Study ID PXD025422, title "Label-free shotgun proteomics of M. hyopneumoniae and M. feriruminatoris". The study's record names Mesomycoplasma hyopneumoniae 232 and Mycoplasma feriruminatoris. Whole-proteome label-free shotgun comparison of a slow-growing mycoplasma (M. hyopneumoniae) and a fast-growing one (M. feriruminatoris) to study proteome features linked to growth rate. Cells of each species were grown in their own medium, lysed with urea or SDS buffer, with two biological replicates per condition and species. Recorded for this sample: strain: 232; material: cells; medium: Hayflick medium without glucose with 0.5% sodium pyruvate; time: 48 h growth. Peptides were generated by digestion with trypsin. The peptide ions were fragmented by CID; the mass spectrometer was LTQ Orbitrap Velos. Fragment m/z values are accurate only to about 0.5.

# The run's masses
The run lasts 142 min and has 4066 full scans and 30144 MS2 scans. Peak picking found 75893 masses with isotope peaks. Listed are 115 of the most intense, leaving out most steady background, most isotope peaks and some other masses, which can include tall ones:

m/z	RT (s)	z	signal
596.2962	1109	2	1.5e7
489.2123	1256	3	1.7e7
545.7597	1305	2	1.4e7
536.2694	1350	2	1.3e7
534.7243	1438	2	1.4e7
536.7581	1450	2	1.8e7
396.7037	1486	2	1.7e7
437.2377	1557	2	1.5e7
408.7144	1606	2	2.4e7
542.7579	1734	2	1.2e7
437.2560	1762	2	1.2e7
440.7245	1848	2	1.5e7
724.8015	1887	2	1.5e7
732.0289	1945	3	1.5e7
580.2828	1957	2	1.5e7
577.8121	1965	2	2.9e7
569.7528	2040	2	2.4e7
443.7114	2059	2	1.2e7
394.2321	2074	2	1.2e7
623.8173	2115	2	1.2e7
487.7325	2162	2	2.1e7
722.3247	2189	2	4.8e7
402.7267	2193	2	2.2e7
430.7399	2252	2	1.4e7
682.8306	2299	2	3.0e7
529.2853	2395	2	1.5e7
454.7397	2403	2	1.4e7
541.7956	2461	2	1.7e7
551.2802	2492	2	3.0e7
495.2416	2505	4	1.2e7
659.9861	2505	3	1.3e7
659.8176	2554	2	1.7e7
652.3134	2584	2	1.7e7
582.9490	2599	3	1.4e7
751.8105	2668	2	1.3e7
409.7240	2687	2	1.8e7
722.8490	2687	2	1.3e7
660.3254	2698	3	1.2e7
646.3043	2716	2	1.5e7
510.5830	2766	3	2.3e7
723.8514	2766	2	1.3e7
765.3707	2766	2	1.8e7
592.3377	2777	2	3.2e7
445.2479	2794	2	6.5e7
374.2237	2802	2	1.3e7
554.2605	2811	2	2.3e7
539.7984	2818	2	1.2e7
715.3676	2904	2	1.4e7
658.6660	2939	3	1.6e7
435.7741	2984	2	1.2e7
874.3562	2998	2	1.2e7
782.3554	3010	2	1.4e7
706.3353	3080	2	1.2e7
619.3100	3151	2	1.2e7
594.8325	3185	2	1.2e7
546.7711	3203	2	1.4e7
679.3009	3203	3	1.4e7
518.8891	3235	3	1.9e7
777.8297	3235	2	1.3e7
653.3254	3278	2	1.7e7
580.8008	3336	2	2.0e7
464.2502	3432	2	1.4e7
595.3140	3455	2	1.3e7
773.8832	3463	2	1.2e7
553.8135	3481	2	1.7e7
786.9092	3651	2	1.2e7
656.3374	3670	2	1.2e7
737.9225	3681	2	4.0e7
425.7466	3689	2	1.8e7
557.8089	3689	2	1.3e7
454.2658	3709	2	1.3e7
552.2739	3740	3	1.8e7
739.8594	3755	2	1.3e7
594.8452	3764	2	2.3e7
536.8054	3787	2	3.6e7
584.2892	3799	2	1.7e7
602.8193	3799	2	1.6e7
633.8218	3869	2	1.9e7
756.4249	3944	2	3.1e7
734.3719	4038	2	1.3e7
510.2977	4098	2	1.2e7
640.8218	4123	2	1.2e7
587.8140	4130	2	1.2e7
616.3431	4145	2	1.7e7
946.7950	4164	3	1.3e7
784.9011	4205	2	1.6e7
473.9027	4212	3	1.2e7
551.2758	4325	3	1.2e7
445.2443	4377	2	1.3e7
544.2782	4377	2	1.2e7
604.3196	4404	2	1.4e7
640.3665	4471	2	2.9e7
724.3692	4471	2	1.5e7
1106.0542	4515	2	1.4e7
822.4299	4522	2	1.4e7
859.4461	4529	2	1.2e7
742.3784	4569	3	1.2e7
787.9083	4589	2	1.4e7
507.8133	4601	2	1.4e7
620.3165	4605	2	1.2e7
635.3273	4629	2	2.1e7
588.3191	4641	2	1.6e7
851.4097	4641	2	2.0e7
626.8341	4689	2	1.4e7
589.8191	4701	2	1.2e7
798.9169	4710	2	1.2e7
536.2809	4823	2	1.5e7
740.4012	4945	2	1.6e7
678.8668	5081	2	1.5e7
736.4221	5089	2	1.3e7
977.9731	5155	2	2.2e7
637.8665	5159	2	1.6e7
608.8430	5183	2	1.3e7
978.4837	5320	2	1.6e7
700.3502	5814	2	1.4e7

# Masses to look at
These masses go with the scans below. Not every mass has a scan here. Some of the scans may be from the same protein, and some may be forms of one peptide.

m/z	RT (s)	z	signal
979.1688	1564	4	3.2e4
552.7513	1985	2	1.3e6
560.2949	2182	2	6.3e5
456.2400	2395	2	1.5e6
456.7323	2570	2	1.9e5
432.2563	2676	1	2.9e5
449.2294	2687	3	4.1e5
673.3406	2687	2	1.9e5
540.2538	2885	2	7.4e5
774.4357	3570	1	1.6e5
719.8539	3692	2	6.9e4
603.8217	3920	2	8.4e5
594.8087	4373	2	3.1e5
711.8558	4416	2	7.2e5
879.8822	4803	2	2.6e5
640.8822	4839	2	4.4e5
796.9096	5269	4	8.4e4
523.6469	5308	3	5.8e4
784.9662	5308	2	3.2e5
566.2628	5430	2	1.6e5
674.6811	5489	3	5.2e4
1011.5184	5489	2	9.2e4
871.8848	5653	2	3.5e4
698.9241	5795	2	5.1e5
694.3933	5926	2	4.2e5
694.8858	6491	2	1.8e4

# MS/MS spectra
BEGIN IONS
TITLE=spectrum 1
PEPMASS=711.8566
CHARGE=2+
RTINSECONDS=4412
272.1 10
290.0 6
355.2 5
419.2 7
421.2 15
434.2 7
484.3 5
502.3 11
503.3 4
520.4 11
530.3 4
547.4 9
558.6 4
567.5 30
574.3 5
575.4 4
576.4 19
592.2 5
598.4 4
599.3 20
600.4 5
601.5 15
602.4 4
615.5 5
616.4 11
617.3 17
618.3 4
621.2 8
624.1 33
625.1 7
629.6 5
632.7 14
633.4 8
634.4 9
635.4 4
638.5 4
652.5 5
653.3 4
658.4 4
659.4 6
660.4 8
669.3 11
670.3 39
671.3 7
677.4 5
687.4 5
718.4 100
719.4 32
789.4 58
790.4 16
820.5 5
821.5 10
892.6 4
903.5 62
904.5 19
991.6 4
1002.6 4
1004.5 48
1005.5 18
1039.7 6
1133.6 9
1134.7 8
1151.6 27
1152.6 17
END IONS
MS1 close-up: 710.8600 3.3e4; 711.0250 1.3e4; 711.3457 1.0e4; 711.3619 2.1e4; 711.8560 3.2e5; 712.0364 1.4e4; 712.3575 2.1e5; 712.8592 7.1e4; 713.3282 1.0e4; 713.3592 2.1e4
Proposed sequence: SAIFTNAPSIMDR
P(correct): 99%
Alternative assignments: nothing close
Fragment annotation:
ion	m/z
y3	421.2
y5	621.2
y6	718.4
y7	789.4
y8	903.5
y9	1004.5
y10	1151.6
y10^2	576.4
b4	419.2
b5	520.4
b6	634.4
b10	1002.6
b11	1133.6
y10-18^2	567.5
y11-18^2	624.1
b5-18	502.3
b6-18	616.4
b6-17	617.3
b7-18	687.4
a7	677.4
b3 or y2-18	272.1
b5-18 13C	503.3
b6-17 13C	618.3
b6 13C	635.4
y6 13C	719.4
y7 13C	790.4
y8 13C	904.5
y9 13C	1005.5
b11 13C	1134.7
y10 13C	1152.6

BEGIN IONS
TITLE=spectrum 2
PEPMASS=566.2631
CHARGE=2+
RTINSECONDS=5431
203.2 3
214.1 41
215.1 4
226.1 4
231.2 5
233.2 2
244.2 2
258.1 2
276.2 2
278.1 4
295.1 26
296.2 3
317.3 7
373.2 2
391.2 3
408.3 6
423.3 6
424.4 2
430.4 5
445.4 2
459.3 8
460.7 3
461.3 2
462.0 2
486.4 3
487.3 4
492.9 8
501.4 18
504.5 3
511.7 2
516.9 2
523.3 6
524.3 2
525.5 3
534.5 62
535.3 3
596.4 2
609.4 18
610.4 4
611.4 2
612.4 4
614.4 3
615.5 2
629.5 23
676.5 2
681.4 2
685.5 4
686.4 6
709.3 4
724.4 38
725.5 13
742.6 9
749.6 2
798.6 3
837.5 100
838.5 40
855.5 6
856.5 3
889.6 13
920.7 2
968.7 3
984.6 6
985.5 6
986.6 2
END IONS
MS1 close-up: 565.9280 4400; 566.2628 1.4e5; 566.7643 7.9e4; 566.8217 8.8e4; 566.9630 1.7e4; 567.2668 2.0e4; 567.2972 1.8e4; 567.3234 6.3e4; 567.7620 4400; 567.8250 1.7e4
Proposed sequence: FM(ox)IDWFEK
P(correct): 99%
Alternative assignments: nothing close
Fragment annotation:
ion	m/z
y2	276.2
y3	423.3
y4	609.4
y5	724.4
y6	837.5
y7	984.6
b2	295.1
b3	408.3
b4	523.3
b5	709.3
y3 13C	424.4
b4 13C	524.3
y4 13C	610.4
y5 13C	725.5
y6 13C	838.5

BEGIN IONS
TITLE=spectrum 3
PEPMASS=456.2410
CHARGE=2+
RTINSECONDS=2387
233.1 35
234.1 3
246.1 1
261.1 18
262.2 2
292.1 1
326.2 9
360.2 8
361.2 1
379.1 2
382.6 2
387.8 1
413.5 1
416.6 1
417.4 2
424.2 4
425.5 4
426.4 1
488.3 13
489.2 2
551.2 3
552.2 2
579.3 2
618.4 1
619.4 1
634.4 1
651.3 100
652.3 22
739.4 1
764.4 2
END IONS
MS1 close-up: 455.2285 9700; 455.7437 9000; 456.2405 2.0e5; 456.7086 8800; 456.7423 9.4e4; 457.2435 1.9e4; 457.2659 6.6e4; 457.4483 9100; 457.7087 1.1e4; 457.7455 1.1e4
Proposed sequence: FIYQNAR
P(correct): 99%
Alternative assignments: nothing close
Fragment annotation:
ion	m/z
y3	360.2
y4	488.3
y5	651.3
y5^2	326.2
b2	261.1
b3	424.2
a2	233.1
y3 13C	361.2
y4 13C	489.2
y5 13C	652.3

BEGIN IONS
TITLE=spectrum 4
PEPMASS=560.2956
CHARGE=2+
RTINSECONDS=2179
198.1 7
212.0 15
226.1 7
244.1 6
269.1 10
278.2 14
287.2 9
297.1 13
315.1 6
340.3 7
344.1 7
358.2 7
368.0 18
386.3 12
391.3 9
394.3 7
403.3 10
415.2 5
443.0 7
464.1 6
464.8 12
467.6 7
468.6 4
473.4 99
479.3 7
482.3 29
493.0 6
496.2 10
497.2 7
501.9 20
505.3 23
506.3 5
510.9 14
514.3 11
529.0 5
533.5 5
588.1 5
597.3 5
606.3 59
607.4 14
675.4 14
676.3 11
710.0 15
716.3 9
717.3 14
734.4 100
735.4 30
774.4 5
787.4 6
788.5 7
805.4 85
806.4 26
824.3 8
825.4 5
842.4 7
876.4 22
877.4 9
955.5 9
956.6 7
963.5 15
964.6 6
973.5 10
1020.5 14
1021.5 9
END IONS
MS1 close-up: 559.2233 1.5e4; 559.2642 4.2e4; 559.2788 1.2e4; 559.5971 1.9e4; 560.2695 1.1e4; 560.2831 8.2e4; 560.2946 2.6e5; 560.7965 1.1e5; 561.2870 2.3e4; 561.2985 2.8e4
Proposed sequence: VGSAAQTNLMK
P(correct): 99%
Alternative assignments: nothing close
Fragment annotation:
ion	m/z
y2	278.2
y3	391.3
y4	505.3
y5	606.3
y6	734.4
y7	805.4
y7^2	403.3
y8	876.4
y9	963.5
y9^2	482.3
y10	1020.5
y10^2	510.9
b3	244.1
b4	315.1
b5	386.3
b6	514.3
b9	842.4
b10	973.5
y6-17	717.3
y7-18	787.4
y7-17	788.5
y9-18^2	473.4
y10-18^2	501.9
b3-18	226.1
b4-18	297.1
b6-18	496.2
b7-18	597.3
b9-18	824.3
b10-18	955.5
a4	287.2
a5	358.2
y4 13C	506.3
y5 13C	607.4
y6 13C	735.4
y7 13C	806.4
y8 13C	877.4
y9 13C	964.6
y10 13C	1021.5

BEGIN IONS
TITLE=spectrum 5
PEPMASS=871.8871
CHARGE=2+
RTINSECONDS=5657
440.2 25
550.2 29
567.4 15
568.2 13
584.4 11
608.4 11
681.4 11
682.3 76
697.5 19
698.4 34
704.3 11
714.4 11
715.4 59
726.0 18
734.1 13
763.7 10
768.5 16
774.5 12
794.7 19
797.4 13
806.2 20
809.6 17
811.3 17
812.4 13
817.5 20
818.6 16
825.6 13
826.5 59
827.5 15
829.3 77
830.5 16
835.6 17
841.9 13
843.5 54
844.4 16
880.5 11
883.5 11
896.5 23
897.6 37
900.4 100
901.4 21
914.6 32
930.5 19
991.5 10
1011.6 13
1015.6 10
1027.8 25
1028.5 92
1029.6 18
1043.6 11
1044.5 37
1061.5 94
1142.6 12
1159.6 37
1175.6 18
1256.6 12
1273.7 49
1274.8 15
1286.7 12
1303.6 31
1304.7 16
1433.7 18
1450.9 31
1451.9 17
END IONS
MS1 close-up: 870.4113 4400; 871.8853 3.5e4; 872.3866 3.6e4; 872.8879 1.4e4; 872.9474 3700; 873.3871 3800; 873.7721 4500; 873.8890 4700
Proposed sequence: ELNINMQAFNQFC(cam)N
P(correct): 99%
Alternative assignments: nothing close
Fragment annotation:
ion	m/z
y3	440.2
y5	682.3
y6	829.3
y7	900.4
y8	1028.5
y9	1159.6
y10	1273.7
b5	584.4
b6	715.4
b7	843.5
b8	914.6
b9	1061.5
b10	1175.6
b11	1303.6
y4-18	550.2
y10-17	1256.6
b5-17	567.4
b6-18	697.5
b6-17	698.4
b7-17	826.5
b8-18	896.5
b9-18	1043.6
b9-17	1044.5
b11-17	1286.7
b12-17	1433.7
b7-17 13C	827.5
y6 13C	830.5
b7 13C	844.4
y7 13C	901.4
y8 13C	1029.6
y10 13C	1274.8
b11 13C	1304.7

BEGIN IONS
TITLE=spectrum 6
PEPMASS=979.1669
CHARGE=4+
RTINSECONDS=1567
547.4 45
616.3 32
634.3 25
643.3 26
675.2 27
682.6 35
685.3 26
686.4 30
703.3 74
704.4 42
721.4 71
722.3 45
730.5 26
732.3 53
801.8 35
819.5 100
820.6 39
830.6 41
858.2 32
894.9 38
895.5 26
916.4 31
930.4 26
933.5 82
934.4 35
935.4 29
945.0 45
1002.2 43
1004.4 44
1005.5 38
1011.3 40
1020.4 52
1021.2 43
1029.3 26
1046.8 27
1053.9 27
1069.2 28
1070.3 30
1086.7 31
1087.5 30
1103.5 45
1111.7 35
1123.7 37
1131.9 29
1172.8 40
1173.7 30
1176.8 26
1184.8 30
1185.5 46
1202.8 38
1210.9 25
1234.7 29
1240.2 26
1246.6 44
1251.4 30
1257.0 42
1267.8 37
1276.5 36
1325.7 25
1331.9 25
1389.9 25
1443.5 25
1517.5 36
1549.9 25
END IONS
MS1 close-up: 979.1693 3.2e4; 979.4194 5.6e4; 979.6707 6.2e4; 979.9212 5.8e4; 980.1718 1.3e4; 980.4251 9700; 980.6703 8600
Proposed sequence: unidentified

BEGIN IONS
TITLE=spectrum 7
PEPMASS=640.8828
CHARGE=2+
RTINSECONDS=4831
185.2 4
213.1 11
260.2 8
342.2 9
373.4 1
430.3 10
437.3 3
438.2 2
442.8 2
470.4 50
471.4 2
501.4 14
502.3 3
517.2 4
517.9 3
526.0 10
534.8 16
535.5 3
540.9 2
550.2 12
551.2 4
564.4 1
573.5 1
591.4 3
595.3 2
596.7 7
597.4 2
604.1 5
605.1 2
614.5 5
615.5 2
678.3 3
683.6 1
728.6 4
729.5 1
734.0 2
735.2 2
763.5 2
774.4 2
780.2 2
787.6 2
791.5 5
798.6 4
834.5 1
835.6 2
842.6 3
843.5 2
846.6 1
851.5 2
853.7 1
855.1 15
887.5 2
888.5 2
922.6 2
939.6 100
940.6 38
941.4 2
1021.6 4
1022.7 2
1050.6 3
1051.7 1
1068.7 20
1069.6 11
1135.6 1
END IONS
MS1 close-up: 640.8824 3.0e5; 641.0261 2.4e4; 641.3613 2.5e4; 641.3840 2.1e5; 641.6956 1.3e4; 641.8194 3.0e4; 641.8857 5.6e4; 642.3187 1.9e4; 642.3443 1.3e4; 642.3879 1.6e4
Proposed sequence: VLEPNNLAGILK
P(correct): 99%
Alternative assignments: nothing close
Fragment annotation:
ion	m/z
y2	260.2
y4	430.3
y5	501.4
y6	614.5
y7	728.6
y8	842.6
y9	939.6
y9^2	470.4
y10	1068.7
y10^2	534.8
y11^2	591.4
b2	213.1
b3	342.2
b10	1021.6
y6-17	597.4
y10-18	1050.6
y10-18^2	526.0
a2	185.2
y5 13C	502.3
y6 13C	615.5
y7 13C	729.5
y8 13C	843.5
y9 13C	940.6
b10 13C	1022.7
y10 13C	1069.6

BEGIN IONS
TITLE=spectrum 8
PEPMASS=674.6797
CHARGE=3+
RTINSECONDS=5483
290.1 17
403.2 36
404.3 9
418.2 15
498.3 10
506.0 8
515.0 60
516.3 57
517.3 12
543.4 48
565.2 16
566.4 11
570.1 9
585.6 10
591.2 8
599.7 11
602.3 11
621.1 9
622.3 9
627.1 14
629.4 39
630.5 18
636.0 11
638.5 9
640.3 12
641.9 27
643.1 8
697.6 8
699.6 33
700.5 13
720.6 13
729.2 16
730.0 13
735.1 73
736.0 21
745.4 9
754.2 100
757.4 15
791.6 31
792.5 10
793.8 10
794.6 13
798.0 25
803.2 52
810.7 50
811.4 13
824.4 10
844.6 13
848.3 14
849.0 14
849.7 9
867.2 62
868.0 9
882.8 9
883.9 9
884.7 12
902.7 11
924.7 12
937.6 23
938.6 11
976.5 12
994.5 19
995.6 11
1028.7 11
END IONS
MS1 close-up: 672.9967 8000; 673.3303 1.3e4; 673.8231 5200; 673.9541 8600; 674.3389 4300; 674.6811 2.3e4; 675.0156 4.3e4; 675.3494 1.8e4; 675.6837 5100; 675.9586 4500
Proposed sequence: AFAQFGSDLGPSSQLILDR
P(correct): 99%
Alternative assignments: nothing close
Fragment annotation:
ion	m/z
y2	290.1
y3	403.2
y4	516.3
y5	629.4
y6	757.4
y7	844.6
y9^2	515.0
y10^2	543.4
y15^2	803.2
y17^2	902.7
b4	418.2
b5	565.2
b6	622.3
b8	824.4
b10	994.5
b14^2	697.6
b15^2	754.2
b16^2	810.7
b18^2	924.7
y16^2 or b17^2	867.2
y3 13C	404.3
y4 13C	517.3
y5 13C	630.5
b10 13C	995.6

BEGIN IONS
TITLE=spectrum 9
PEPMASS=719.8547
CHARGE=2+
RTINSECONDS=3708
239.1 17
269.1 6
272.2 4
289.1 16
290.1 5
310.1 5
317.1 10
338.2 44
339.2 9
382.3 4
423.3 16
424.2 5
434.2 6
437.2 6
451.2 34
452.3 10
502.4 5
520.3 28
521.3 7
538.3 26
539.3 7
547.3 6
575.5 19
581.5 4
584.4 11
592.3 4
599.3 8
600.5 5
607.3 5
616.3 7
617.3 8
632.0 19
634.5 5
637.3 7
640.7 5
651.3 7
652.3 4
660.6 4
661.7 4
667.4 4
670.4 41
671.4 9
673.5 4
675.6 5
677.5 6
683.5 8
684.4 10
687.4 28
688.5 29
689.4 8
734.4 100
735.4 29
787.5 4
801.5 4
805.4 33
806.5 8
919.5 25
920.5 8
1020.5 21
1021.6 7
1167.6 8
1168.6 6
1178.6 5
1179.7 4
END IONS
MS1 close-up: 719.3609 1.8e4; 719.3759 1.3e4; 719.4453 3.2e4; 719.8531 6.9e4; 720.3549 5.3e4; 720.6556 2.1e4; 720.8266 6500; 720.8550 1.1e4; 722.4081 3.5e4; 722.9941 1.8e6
Against scan 1, this peptide measures about 16.00 Da heavier. Shared peaks include that scan's b5 and b6. Shifted by that mass: scan 1's y3 to 437.2, y5 to 637.3, y6 to 734.4, y7 to 805.4, y8 to 919.5.
Proposed sequence: SAIFTNAPSIM(ox)DR
P(correct): 99%
Alternative assignments: nothing close
Fragment annotation:
ion	m/z
y3	437.2
y5	637.3
y6	734.4
y7	805.4
y8	919.5
y9	1020.5
y10	1167.6
y10^2	584.4
b5	520.3
b6	634.5
y7-18	787.5
y8-18^2	451.2
y11-18^2	632.0
b5-18	502.4
b6-18	616.3
b6-17	617.3
b7-18	687.4
b7-17	688.5
b5 13C	521.3
b7-17 13C	689.4
y6 13C	735.4
y7 13C	806.5
y8 13C	920.5
y9 13C	1021.6
y10 13C	1168.6

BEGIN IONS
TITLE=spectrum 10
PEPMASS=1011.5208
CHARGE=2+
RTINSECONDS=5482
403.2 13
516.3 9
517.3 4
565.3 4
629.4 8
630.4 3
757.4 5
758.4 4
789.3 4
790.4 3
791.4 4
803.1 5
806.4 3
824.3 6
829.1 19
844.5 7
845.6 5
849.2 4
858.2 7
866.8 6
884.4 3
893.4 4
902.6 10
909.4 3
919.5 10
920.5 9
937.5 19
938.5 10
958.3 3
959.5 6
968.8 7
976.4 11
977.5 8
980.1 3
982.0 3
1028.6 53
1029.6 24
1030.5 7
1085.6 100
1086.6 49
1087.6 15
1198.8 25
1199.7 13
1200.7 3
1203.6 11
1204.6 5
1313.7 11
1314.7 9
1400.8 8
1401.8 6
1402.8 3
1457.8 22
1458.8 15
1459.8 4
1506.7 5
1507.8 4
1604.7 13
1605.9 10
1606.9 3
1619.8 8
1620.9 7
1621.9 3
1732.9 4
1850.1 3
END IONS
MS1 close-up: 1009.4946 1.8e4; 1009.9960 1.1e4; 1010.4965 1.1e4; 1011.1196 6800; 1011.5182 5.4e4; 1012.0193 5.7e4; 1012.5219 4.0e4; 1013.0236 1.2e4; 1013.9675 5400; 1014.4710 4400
Same neutral mass as scan 8, in a different charge state and at about the same time. The peaks in common include scan 8's b8, y3, y4, y5, y6, y7, y15^2 and y17^2.
Proposed sequence: AFAQFGSDLGPSSQLILDR
P(correct): 99%
Alternative assignments: nothing close
Fragment annotation:
ion	m/z
y3	403.2
y4	516.3
y5	629.4
y6	757.4
y7	844.5
y9	1028.6
y10	1085.6
y11	1198.8
y12	1313.7
y13	1400.8
y14	1457.8
y15	1604.7
y15^2	803.1
y17^2	902.6
b5	565.3
b8	824.3
b9	937.5
b15	1506.7
b16	1619.8
y17-18^2	893.4
b8-18	806.4
b9-18	919.5
b10-18	976.4
a9	909.4
y4 13C	517.3
y5 13C	630.4
y7 13C	845.6
b9 13C	938.5
y9 13C	1029.6
y10 13C	1086.6
y11 13C	1199.7
y12 13C	1314.7
y13 13C	1401.8
y14 13C	1458.8
b15 13C	1507.8
y15 13C	1605.9
b16 13C	1620.9

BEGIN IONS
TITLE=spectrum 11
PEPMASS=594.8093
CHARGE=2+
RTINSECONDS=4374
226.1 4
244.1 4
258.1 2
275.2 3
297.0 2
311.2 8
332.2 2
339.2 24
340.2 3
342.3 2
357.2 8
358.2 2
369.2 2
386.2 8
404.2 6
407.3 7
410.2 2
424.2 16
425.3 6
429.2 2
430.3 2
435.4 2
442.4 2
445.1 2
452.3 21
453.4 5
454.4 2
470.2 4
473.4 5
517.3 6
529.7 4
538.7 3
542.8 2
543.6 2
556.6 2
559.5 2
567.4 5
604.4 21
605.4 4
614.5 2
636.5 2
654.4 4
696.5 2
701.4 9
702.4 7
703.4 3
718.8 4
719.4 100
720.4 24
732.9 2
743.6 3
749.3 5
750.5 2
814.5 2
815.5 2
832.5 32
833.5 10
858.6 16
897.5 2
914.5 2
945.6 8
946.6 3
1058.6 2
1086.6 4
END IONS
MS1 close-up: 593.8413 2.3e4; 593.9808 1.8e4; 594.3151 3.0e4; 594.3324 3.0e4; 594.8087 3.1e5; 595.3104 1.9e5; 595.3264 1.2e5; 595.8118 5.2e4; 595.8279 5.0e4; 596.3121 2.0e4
Proposed sequence: ENLIDSLEQK
P(correct): 99%
Alternative assignments: nothing close
Fragment annotation:
ion	m/z
y2	275.2
y3	404.2
y4	517.3
y5	604.4
y6	719.4
y7	832.5
y8	945.6
y8^2	473.4
b2	244.1
b3	357.2
b4	470.2
b8	914.5
y2-17	258.1
y3-18	386.2
y6-18	701.4
y7-18	814.5
b2-18	226.1
b3-18	339.2
b4-18	452.3
b5-18	567.4
b6-18	654.4
a4	442.4
b3 13C	358.2
y5 13C	605.4
y6 13C	720.4
y7 13C	833.5
y8 13C	946.6

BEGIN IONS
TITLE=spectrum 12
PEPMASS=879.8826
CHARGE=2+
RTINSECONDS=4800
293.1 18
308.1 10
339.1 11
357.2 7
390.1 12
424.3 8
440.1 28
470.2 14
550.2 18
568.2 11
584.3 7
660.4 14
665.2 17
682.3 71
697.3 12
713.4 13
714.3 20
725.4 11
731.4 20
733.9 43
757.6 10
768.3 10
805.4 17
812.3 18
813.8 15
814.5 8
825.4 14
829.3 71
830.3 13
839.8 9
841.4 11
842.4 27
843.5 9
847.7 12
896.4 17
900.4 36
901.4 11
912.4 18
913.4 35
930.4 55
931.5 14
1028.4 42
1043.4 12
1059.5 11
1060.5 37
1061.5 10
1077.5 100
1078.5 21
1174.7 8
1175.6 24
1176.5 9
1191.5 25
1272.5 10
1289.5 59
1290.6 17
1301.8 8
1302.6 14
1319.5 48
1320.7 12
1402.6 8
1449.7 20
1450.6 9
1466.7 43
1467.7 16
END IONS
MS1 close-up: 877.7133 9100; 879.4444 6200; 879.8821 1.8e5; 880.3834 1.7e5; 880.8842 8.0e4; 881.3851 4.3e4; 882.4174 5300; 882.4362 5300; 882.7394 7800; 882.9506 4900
Against scan 5, this peptide measures about 15.99 Da heavier. The peaks in common include scan 5's b5, y3, y5, y6, y7 and y8. Moved by the same mass: that scan's b6 to 731.4, b8 to 930.4, b9 to 1077.5, b10 to 1191.5, b11 to 1319.5.
Proposed sequence: ELNINM(ox)QAFNQFC(cam)N
P(correct): 99%
Alternative assignments: nothing close
Fragment annotation:
ion	m/z
y2	293.1
y3	440.1
y4	568.2
y5	682.3
y6	829.3
y7	900.4
y8	1028.4
y9	1175.6
y10	1289.5
y11	1402.6
b3	357.2
b4	470.2
b5	584.3
b6	731.4
b8	930.4
b9	1077.5
b10	1191.5
b11	1319.5
b12	1466.7
y4-18	550.2
y6-17	812.3
y10-17	1272.5
b3-18	339.1
b6-18	713.4
b6-17	714.3
b7-18	841.4
b7-17	842.4
b8-18	912.4
b8-17	913.4
b9-18	1059.5
b9-17	1060.5
b11-17	1302.6
b12-17	1449.7
y6 13C	830.3
b7-17 13C	843.5
y7 13C	901.4
b8 13C	931.5
b9-17 13C	1061.5
b9 13C	1078.5
y9 13C	1176.5
y10 13C	1290.6
b11 13C	1320.7
b12-17 13C	1450.6
b12 13C	1467.7

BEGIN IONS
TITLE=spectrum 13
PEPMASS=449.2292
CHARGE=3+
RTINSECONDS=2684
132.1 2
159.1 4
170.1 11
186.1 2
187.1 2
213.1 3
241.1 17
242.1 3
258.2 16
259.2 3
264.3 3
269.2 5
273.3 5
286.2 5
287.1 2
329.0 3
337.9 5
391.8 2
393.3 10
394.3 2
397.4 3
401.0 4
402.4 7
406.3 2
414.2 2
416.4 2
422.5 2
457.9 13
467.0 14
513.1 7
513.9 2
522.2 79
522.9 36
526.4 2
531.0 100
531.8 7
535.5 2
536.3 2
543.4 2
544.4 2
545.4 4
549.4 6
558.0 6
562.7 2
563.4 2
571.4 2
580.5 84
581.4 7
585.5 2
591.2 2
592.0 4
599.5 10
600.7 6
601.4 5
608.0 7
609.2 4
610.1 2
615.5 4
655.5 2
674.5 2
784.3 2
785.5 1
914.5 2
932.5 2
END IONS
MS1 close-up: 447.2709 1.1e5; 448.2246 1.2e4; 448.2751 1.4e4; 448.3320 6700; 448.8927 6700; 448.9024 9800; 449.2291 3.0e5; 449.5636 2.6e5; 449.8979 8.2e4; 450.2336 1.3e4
Proposed sequence: WVQEEEERLK
P(correct): 99%
Alternative assignments: nothing close
Fragment annotation:
ion	m/z
y4	545.4
y4^2	273.3
y5	674.5
y5^2	337.9
y6^2	402.4
y7^2	467.0
y8^2	531.0
y9^2	580.5
b2	286.2
y6-18^2	393.3
y7-18^2	457.9
a2	258.2
y8-18^2 or y8-17^2	522.2

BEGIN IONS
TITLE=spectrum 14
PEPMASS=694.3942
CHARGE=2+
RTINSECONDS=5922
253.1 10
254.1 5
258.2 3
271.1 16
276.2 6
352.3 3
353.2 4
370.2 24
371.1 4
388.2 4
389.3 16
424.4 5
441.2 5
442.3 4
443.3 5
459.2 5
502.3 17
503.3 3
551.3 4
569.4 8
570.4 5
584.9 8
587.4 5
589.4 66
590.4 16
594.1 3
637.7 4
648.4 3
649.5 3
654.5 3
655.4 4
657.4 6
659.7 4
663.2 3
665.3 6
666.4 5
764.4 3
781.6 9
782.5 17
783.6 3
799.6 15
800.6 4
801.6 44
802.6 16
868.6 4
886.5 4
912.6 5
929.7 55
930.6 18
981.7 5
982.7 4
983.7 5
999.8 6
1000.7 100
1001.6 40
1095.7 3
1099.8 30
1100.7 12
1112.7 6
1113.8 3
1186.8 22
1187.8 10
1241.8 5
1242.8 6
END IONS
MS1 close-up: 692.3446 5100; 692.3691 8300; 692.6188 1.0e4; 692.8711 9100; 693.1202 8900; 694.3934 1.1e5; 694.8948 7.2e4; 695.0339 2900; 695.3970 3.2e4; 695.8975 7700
Proposed sequence: NSSVAQIVSLLEK
P(correct): 99%
Alternative assignments: nothing close
Fragment annotation:
ion	m/z
y2	276.2
y3	389.3
y4	502.3
y5	589.4
y7	801.6
y8	929.7
y9	1000.7
y10	1099.8
y11	1186.8
y11^2	594.1
b4	388.2
b5	459.2
b6	587.4
b8	799.6
b9	886.5
b11	1112.7
b12	1241.8
y2-18	258.2
y8-17	912.6
y9-17	983.7
b3-18	271.1
b4-18	370.2
b5-18	441.2
b6-18	569.4
b8-18	781.6
b8-17	782.5
b9-18	868.6
b10-18	981.7
b11-17	1095.7
y4 13C	503.3
y5 13C	590.4
b8 13C	800.6
y7 13C	802.6
y8 13C	930.6
y9 13C	1001.6
y10 13C	1100.7
b11 13C	1113.8
y11 13C	1187.8

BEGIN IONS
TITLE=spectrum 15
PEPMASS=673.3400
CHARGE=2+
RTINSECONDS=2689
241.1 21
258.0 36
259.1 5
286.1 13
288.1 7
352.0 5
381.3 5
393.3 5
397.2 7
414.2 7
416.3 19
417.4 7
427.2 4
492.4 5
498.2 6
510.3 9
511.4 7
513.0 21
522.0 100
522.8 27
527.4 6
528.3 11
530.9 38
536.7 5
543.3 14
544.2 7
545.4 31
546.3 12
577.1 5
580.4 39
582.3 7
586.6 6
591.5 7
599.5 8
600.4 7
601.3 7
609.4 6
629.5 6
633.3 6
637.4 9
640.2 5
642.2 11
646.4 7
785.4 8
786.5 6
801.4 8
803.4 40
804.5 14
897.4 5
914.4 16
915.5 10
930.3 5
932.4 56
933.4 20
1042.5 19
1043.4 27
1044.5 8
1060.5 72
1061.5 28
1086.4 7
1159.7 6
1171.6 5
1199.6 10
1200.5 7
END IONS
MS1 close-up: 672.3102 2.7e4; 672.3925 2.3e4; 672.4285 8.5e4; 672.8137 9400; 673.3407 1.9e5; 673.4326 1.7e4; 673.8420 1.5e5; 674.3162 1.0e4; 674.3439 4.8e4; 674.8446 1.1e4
The same neutral mass as scan 13, at another charge and at about the same time. The peaks in common include scan 13's b2, y4, y8^2 and y9^2.
Proposed sequence: WVQEEEERLK
P(correct): 99%
Alternative assignments: nothing close
Fragment annotation:
ion	m/z
y3	416.3
y4	545.4
y6	803.4
y7	932.4
y8	1060.5
y8^2	530.9
y9	1159.7
y9^2	580.4
b2	286.1
b3	414.2
b4	543.3
b6	801.4
b7	930.3
b8	1086.4
b9	1199.6
y4-17	528.3
y6-18	785.4
y7-18	914.4
y8-18	1042.5
y8-17	1043.4
b3-17	397.2
a2	258.0
a9	1171.6
y3 13C	417.4
y4 13C	546.3
y6 13C	804.5
y7 13C	933.4
y8-17 13C	1044.5
y8 13C	1061.5
b9 13C	1200.5

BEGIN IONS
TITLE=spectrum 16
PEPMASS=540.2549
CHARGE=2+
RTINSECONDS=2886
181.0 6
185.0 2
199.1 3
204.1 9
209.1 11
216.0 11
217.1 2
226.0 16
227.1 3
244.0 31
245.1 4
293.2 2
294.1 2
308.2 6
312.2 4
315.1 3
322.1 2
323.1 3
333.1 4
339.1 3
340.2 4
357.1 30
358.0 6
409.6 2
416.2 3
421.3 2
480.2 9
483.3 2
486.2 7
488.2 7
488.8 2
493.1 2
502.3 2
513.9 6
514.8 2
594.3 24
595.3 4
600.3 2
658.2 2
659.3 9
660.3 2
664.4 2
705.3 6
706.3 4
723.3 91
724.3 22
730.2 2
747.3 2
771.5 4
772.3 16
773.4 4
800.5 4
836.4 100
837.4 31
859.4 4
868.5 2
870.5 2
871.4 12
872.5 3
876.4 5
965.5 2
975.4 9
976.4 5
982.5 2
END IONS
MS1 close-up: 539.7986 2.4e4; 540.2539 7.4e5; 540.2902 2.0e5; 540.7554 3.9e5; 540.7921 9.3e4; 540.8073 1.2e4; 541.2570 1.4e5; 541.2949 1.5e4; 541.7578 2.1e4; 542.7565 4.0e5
Proposed sequence: NEIENFEGK
P(correct): 99%
Alternative assignments: nothing close
Fragment annotation:
ion	m/z
y2	204.1
y3	333.1
y4	480.2
y5	594.3
y6	723.3
y7	836.4
y8^2	483.3
b2	244.0
b3	357.1
b4	486.2
b5	600.3
b6	747.3
b7	876.4
y3-18	315.1
y6-18	705.3
b2-18	226.0
b3-18	339.1
b3-17	340.2
b6-17	730.2
a2	216.0
b3 13C	358.0
y5 13C	595.3
y6 13C	724.3
y7 13C	837.4

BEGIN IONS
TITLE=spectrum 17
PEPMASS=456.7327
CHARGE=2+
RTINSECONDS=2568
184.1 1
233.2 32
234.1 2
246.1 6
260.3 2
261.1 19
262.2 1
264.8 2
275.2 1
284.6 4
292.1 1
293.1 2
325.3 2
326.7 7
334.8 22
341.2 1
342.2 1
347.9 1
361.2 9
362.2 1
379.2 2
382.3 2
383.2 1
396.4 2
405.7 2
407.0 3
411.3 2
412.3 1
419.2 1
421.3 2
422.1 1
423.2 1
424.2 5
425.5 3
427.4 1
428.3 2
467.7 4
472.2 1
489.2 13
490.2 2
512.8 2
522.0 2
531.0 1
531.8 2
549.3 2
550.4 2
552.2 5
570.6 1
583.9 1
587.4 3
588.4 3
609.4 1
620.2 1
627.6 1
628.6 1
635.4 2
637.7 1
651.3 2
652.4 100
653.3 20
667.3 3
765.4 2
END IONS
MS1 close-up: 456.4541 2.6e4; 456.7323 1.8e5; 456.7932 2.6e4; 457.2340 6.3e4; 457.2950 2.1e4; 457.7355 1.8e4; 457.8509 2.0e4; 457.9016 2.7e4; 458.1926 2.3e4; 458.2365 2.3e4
Proposed sequence: FIYQN(deam)AR
P(correct): 99%
Alternative assignments: nothing close
Fragment annotation:
ion	m/z
y2	246.1
y3	361.2
y4	489.2
y5	652.4
y5^2	326.7
y6	765.4
b2	261.1
b3	424.2
b4	552.2
b5	667.3
a2	233.2
a3	396.4
y3 13C	362.2
y4 13C	490.2
y5 13C	653.3

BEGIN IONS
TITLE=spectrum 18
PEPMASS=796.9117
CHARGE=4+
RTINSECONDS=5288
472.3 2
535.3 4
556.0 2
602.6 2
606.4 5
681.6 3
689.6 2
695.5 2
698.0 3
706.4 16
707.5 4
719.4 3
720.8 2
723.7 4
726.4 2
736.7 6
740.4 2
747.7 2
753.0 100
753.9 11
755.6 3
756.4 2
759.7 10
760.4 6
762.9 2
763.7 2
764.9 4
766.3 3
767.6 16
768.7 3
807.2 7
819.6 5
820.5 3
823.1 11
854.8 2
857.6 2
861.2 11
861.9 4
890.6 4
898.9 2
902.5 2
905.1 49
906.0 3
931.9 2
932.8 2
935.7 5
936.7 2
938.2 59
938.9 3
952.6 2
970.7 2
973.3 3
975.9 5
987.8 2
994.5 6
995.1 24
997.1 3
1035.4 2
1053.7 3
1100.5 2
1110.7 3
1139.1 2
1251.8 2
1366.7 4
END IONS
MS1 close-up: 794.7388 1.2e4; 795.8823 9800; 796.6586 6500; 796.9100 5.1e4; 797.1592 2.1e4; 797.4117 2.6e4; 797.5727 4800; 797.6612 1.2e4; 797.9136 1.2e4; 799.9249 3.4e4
Proposed sequence: unassigned

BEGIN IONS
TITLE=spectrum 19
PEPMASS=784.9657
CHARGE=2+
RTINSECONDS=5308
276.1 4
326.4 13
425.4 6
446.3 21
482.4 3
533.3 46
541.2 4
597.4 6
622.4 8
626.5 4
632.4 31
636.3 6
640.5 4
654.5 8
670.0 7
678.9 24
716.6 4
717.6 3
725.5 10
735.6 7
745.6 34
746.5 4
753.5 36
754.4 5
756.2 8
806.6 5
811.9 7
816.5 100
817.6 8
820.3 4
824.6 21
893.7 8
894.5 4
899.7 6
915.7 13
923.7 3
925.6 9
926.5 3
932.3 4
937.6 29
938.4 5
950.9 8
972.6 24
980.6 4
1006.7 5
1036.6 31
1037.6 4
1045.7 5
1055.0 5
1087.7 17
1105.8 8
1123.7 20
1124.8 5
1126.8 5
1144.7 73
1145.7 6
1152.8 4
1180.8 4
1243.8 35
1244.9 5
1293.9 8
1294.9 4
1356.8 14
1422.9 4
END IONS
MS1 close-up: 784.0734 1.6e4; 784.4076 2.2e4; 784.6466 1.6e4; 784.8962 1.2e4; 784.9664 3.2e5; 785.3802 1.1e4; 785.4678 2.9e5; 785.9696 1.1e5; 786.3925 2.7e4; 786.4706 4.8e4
Proposed sequence: VIIVGDGVALVSGIEK
P(correct): 99%
Alternative assignments: nothing close
Fragment annotation:
ion	m/z
y2	276.1
y4	446.3
y5	533.3
y6	632.4
y7	745.6
y8	816.5
y9	915.7
y10	972.6
y11	1087.7
y12	1144.7
y13	1243.8
y13^2	622.4
y14	1356.8
y14^2	678.9
b3	326.4
b4	425.4
b5	482.4
b6	597.4
b7	654.5
b8	753.5
b9	824.6
b10	937.6
b11	1036.6
b12	1123.7
b13	1180.8
b14	1293.9
b15	1422.9
y12-18	1126.8
b9-18	806.6
b12-18	1105.8
a7	626.5
a8	725.5
a13	1152.8
y7 13C	746.5
b8 13C	754.4
y8 13C	817.6
b11 13C	1037.6
b12 13C	1124.8
y12 13C	1145.7
y13 13C	1244.9
b14 13C	1294.9

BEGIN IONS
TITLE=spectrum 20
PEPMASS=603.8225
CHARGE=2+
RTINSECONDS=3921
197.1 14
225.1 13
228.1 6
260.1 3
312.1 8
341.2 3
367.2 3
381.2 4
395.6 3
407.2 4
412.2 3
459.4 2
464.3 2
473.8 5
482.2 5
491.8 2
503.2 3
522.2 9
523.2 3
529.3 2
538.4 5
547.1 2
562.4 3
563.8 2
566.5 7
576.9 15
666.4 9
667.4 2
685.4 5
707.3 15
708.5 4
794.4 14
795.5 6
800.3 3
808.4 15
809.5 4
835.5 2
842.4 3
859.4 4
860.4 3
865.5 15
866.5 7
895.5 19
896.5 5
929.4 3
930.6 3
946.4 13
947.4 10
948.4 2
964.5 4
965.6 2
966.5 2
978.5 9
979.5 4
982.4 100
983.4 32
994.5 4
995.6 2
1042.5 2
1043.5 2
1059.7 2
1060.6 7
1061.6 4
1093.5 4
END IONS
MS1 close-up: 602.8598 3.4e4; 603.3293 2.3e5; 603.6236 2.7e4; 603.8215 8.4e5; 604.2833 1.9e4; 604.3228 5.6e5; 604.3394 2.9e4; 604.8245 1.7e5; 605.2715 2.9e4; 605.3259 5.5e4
Proposed sequence: LNLAQ(deam)YNELK
P(correct): 60%
Alternative assignments: LNLAQYN(deam)ELK (confidence 35%)
The peaks do not settle the modification site.
Fragment annotation for the leading candidate:
ion	m/z
y2	260.1
y4	503.2
y5	666.4
y9	1093.5
b2	228.1
b3	341.2
b4	412.2
b9	1060.6
b8-18	929.4
b9-18	1042.5
b9-17	1043.5
y5 13C	667.4
b9 13C	1061.6

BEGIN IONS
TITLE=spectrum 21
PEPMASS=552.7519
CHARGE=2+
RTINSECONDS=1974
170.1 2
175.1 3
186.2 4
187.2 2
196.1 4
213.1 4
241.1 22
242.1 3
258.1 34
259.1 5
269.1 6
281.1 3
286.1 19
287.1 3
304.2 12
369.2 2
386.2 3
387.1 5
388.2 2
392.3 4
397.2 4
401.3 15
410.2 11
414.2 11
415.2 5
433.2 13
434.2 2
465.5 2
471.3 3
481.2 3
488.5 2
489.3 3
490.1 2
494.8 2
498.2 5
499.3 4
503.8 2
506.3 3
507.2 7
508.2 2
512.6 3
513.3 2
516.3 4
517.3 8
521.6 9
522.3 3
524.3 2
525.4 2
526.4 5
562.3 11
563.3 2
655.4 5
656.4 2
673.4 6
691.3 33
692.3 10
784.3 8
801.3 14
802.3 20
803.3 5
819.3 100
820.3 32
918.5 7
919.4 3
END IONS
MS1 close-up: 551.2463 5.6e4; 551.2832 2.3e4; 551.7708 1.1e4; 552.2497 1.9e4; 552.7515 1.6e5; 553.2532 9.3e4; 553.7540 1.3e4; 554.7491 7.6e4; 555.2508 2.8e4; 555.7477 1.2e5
Relative to scan 15, this peptide measures about 241.18 Da lighter. Recurring here: scan 15's b2, b3 and b6. Moved by the same mass: scan 15's y3 to 175.1 (y1 here), y4 to 304.2 (y2 here), y6 to 562.3 (y4 here), y7 to 691.3 (y5 here), y8 to 819.3 (y6 here).
Proposed sequence: WVQEEEER
P(correct): 99%
Alternative assignments: nothing close
Fragment annotation:
ion	m/z
y1	175.1
y2	304.2
y3	433.2
y4	562.3
y5	691.3
y6	819.3
y6^2	410.2
y7	918.5
b2	286.1
b3	414.2
b6	801.3
y5-18	673.4
y6-17	802.3
y6-18^2	401.3
b3-17	397.2
b6-17	784.3
a2	258.1
a3	386.2
y3 13C	434.2
y4 13C	563.3
y5 13C	692.3
y6-17 13C	803.3
y6 13C	820.3
y7 13C	919.4

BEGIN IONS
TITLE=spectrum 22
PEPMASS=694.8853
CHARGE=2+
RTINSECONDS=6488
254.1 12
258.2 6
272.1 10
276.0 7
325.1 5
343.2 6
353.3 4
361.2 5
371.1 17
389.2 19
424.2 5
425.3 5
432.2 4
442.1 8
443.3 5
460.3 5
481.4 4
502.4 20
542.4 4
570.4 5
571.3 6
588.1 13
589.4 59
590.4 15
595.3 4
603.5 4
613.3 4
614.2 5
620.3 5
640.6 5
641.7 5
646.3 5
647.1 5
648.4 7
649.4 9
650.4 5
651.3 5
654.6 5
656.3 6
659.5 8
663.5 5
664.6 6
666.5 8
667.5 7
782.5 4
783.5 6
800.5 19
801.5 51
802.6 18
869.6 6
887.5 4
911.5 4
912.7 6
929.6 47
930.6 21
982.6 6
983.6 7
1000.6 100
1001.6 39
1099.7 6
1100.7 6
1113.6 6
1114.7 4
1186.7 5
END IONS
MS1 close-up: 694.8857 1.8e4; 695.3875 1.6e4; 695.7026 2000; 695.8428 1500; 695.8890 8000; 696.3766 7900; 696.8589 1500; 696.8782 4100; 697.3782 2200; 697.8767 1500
Against scan 14, this peptide measures about 0.98 Da heavier. The peaks in common include scan 14's y2, y4, y5, y7, y8, y9, y10 and y11.
Proposed sequence: N(deam)SSVAQIVSLLEK
P(correct): 95%
Alternative assignments: nothing close
Fragment annotation:
ion	m/z
y2	276.0
y4	502.4
y5	589.4
y7	801.5
y8	929.6
y9	1000.6
y10	1099.7
y11	1186.7
b5	460.3
b6	588.1
b8	800.5
b9	887.5
b11	1113.6
y2-18	258.2
y8-18	911.5
b3-18	272.1
b4-18	371.1
b5-18	442.1
a4	361.2
a5	432.2
b4 or y3	389.2
y5 13C	590.4
y7 13C	802.6
y8 13C	930.6
y9 13C	1001.6
b11 13C	1114.7

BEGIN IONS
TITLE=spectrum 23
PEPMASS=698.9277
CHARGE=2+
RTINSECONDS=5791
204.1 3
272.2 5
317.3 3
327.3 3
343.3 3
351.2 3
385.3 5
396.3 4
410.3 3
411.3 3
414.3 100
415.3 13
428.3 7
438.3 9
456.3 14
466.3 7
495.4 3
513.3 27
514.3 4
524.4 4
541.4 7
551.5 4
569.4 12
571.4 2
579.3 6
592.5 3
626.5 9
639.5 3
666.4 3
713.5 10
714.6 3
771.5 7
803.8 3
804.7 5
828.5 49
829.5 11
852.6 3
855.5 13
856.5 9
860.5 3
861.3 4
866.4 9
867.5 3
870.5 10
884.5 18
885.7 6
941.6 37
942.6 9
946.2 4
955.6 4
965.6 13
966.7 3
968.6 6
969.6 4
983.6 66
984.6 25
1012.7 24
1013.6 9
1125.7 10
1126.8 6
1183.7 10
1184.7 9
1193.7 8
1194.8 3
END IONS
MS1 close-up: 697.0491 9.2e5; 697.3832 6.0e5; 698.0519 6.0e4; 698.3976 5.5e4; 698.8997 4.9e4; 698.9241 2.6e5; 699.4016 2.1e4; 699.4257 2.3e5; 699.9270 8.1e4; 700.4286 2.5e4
Proposed sequence: TGILAIDSLVPIGK
P(correct): 99%
Alternative assignments: nothing close
Fragment annotation:
ion	m/z
y2	204.1
y3	317.3
y4	414.3
y5	513.3
y6	626.5
y7	713.5
y8	828.5
y9	941.6
y10	1012.7
y11	1125.7
b3	272.2
b4	385.3
b5	456.3
b6	569.4
b8	771.5
b9	884.5
b10	983.6
b12	1193.7
y4-18	396.3
y5-18	495.4
b5-18	438.3
b6-18	551.5
b7-18	666.4
b10-18	965.6
a5	428.3
a6	541.4
a10	955.6
y4 13C	415.3
y5 13C	514.3
y7 13C	714.6
y8 13C	829.5
b9 13C	885.7
y9 13C	942.6
b10-18 13C	966.7
b10 13C	984.6
y10 13C	1013.6
y11 13C	1126.8
b12 13C	1194.8

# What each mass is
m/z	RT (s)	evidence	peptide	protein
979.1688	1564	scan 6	not assigned	-
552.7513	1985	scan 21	WVQEEEER	mhp537
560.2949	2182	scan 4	VGSAAQTNLMK	atpA
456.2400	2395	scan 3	FIYQNAR	mhp537
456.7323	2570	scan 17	FIYQN(deam)AR	mhp537
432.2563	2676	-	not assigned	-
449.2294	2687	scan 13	WVQEEEERLK	mhp537
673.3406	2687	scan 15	WVQEEEERLK	mhp537
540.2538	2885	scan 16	NEIENFEGK	atpA
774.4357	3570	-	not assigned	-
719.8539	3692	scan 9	SAIFTNAPSIM(ox)DR	atpA
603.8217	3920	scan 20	LNLAQ(deam)YNELK (site uncertain)	atpA
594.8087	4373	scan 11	ENLIDSLEQK	atpA
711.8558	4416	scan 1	SAIFTNAPSIMDR	atpA
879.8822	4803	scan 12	ELNINM(ox)QAFNQFC(cam)N	mhp537
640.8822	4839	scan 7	VLEPNNLAGILK	atpA
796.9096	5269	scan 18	not assigned	-
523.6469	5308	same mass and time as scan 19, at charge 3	VIIVGDGVALVSGIEK	atpA
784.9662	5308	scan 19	VIIVGDGVALVSGIEK	atpA
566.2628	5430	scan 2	FM(ox)IDWFEK	mhp537
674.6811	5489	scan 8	AFAQFGSDLGPSSQLILDR	atpA
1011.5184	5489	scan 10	AFAQFGSDLGPSSQLILDR	atpA
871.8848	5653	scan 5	ELNINMQAFNQFC(cam)N	mhp537
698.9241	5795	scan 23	TGILAIDSLVPIGK	atpA
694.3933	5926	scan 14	NSSVAQIVSLLEK	atpA
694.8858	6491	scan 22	N(deam)SSVAQIVSLLEK	atpA

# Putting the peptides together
- Scans 1, 4, 7, 8, 9, 10, 11, 14, 16, 19, 20, 22 and 23: 10 peptides of ATP synthase subunit alpha (atpA, Q601Z7, Mesomycoplasma hyopneumoniae). These scans cover residues 13-21, 30-45, 126-138, 147-160, 201-213, 365-375, 383-411, 441-450 and 481-492 of its 507 residues.
- Scans 2, 3, 5, 12, 13, 15, 17 and 21: 5 peptides of Uncharacterized protein (mhp537, Q600B9, Mesomycoplasma hyopneumoniae). These scans cover residues 285-292, 294-307, 351-357 and 363-372 of its 382 residues.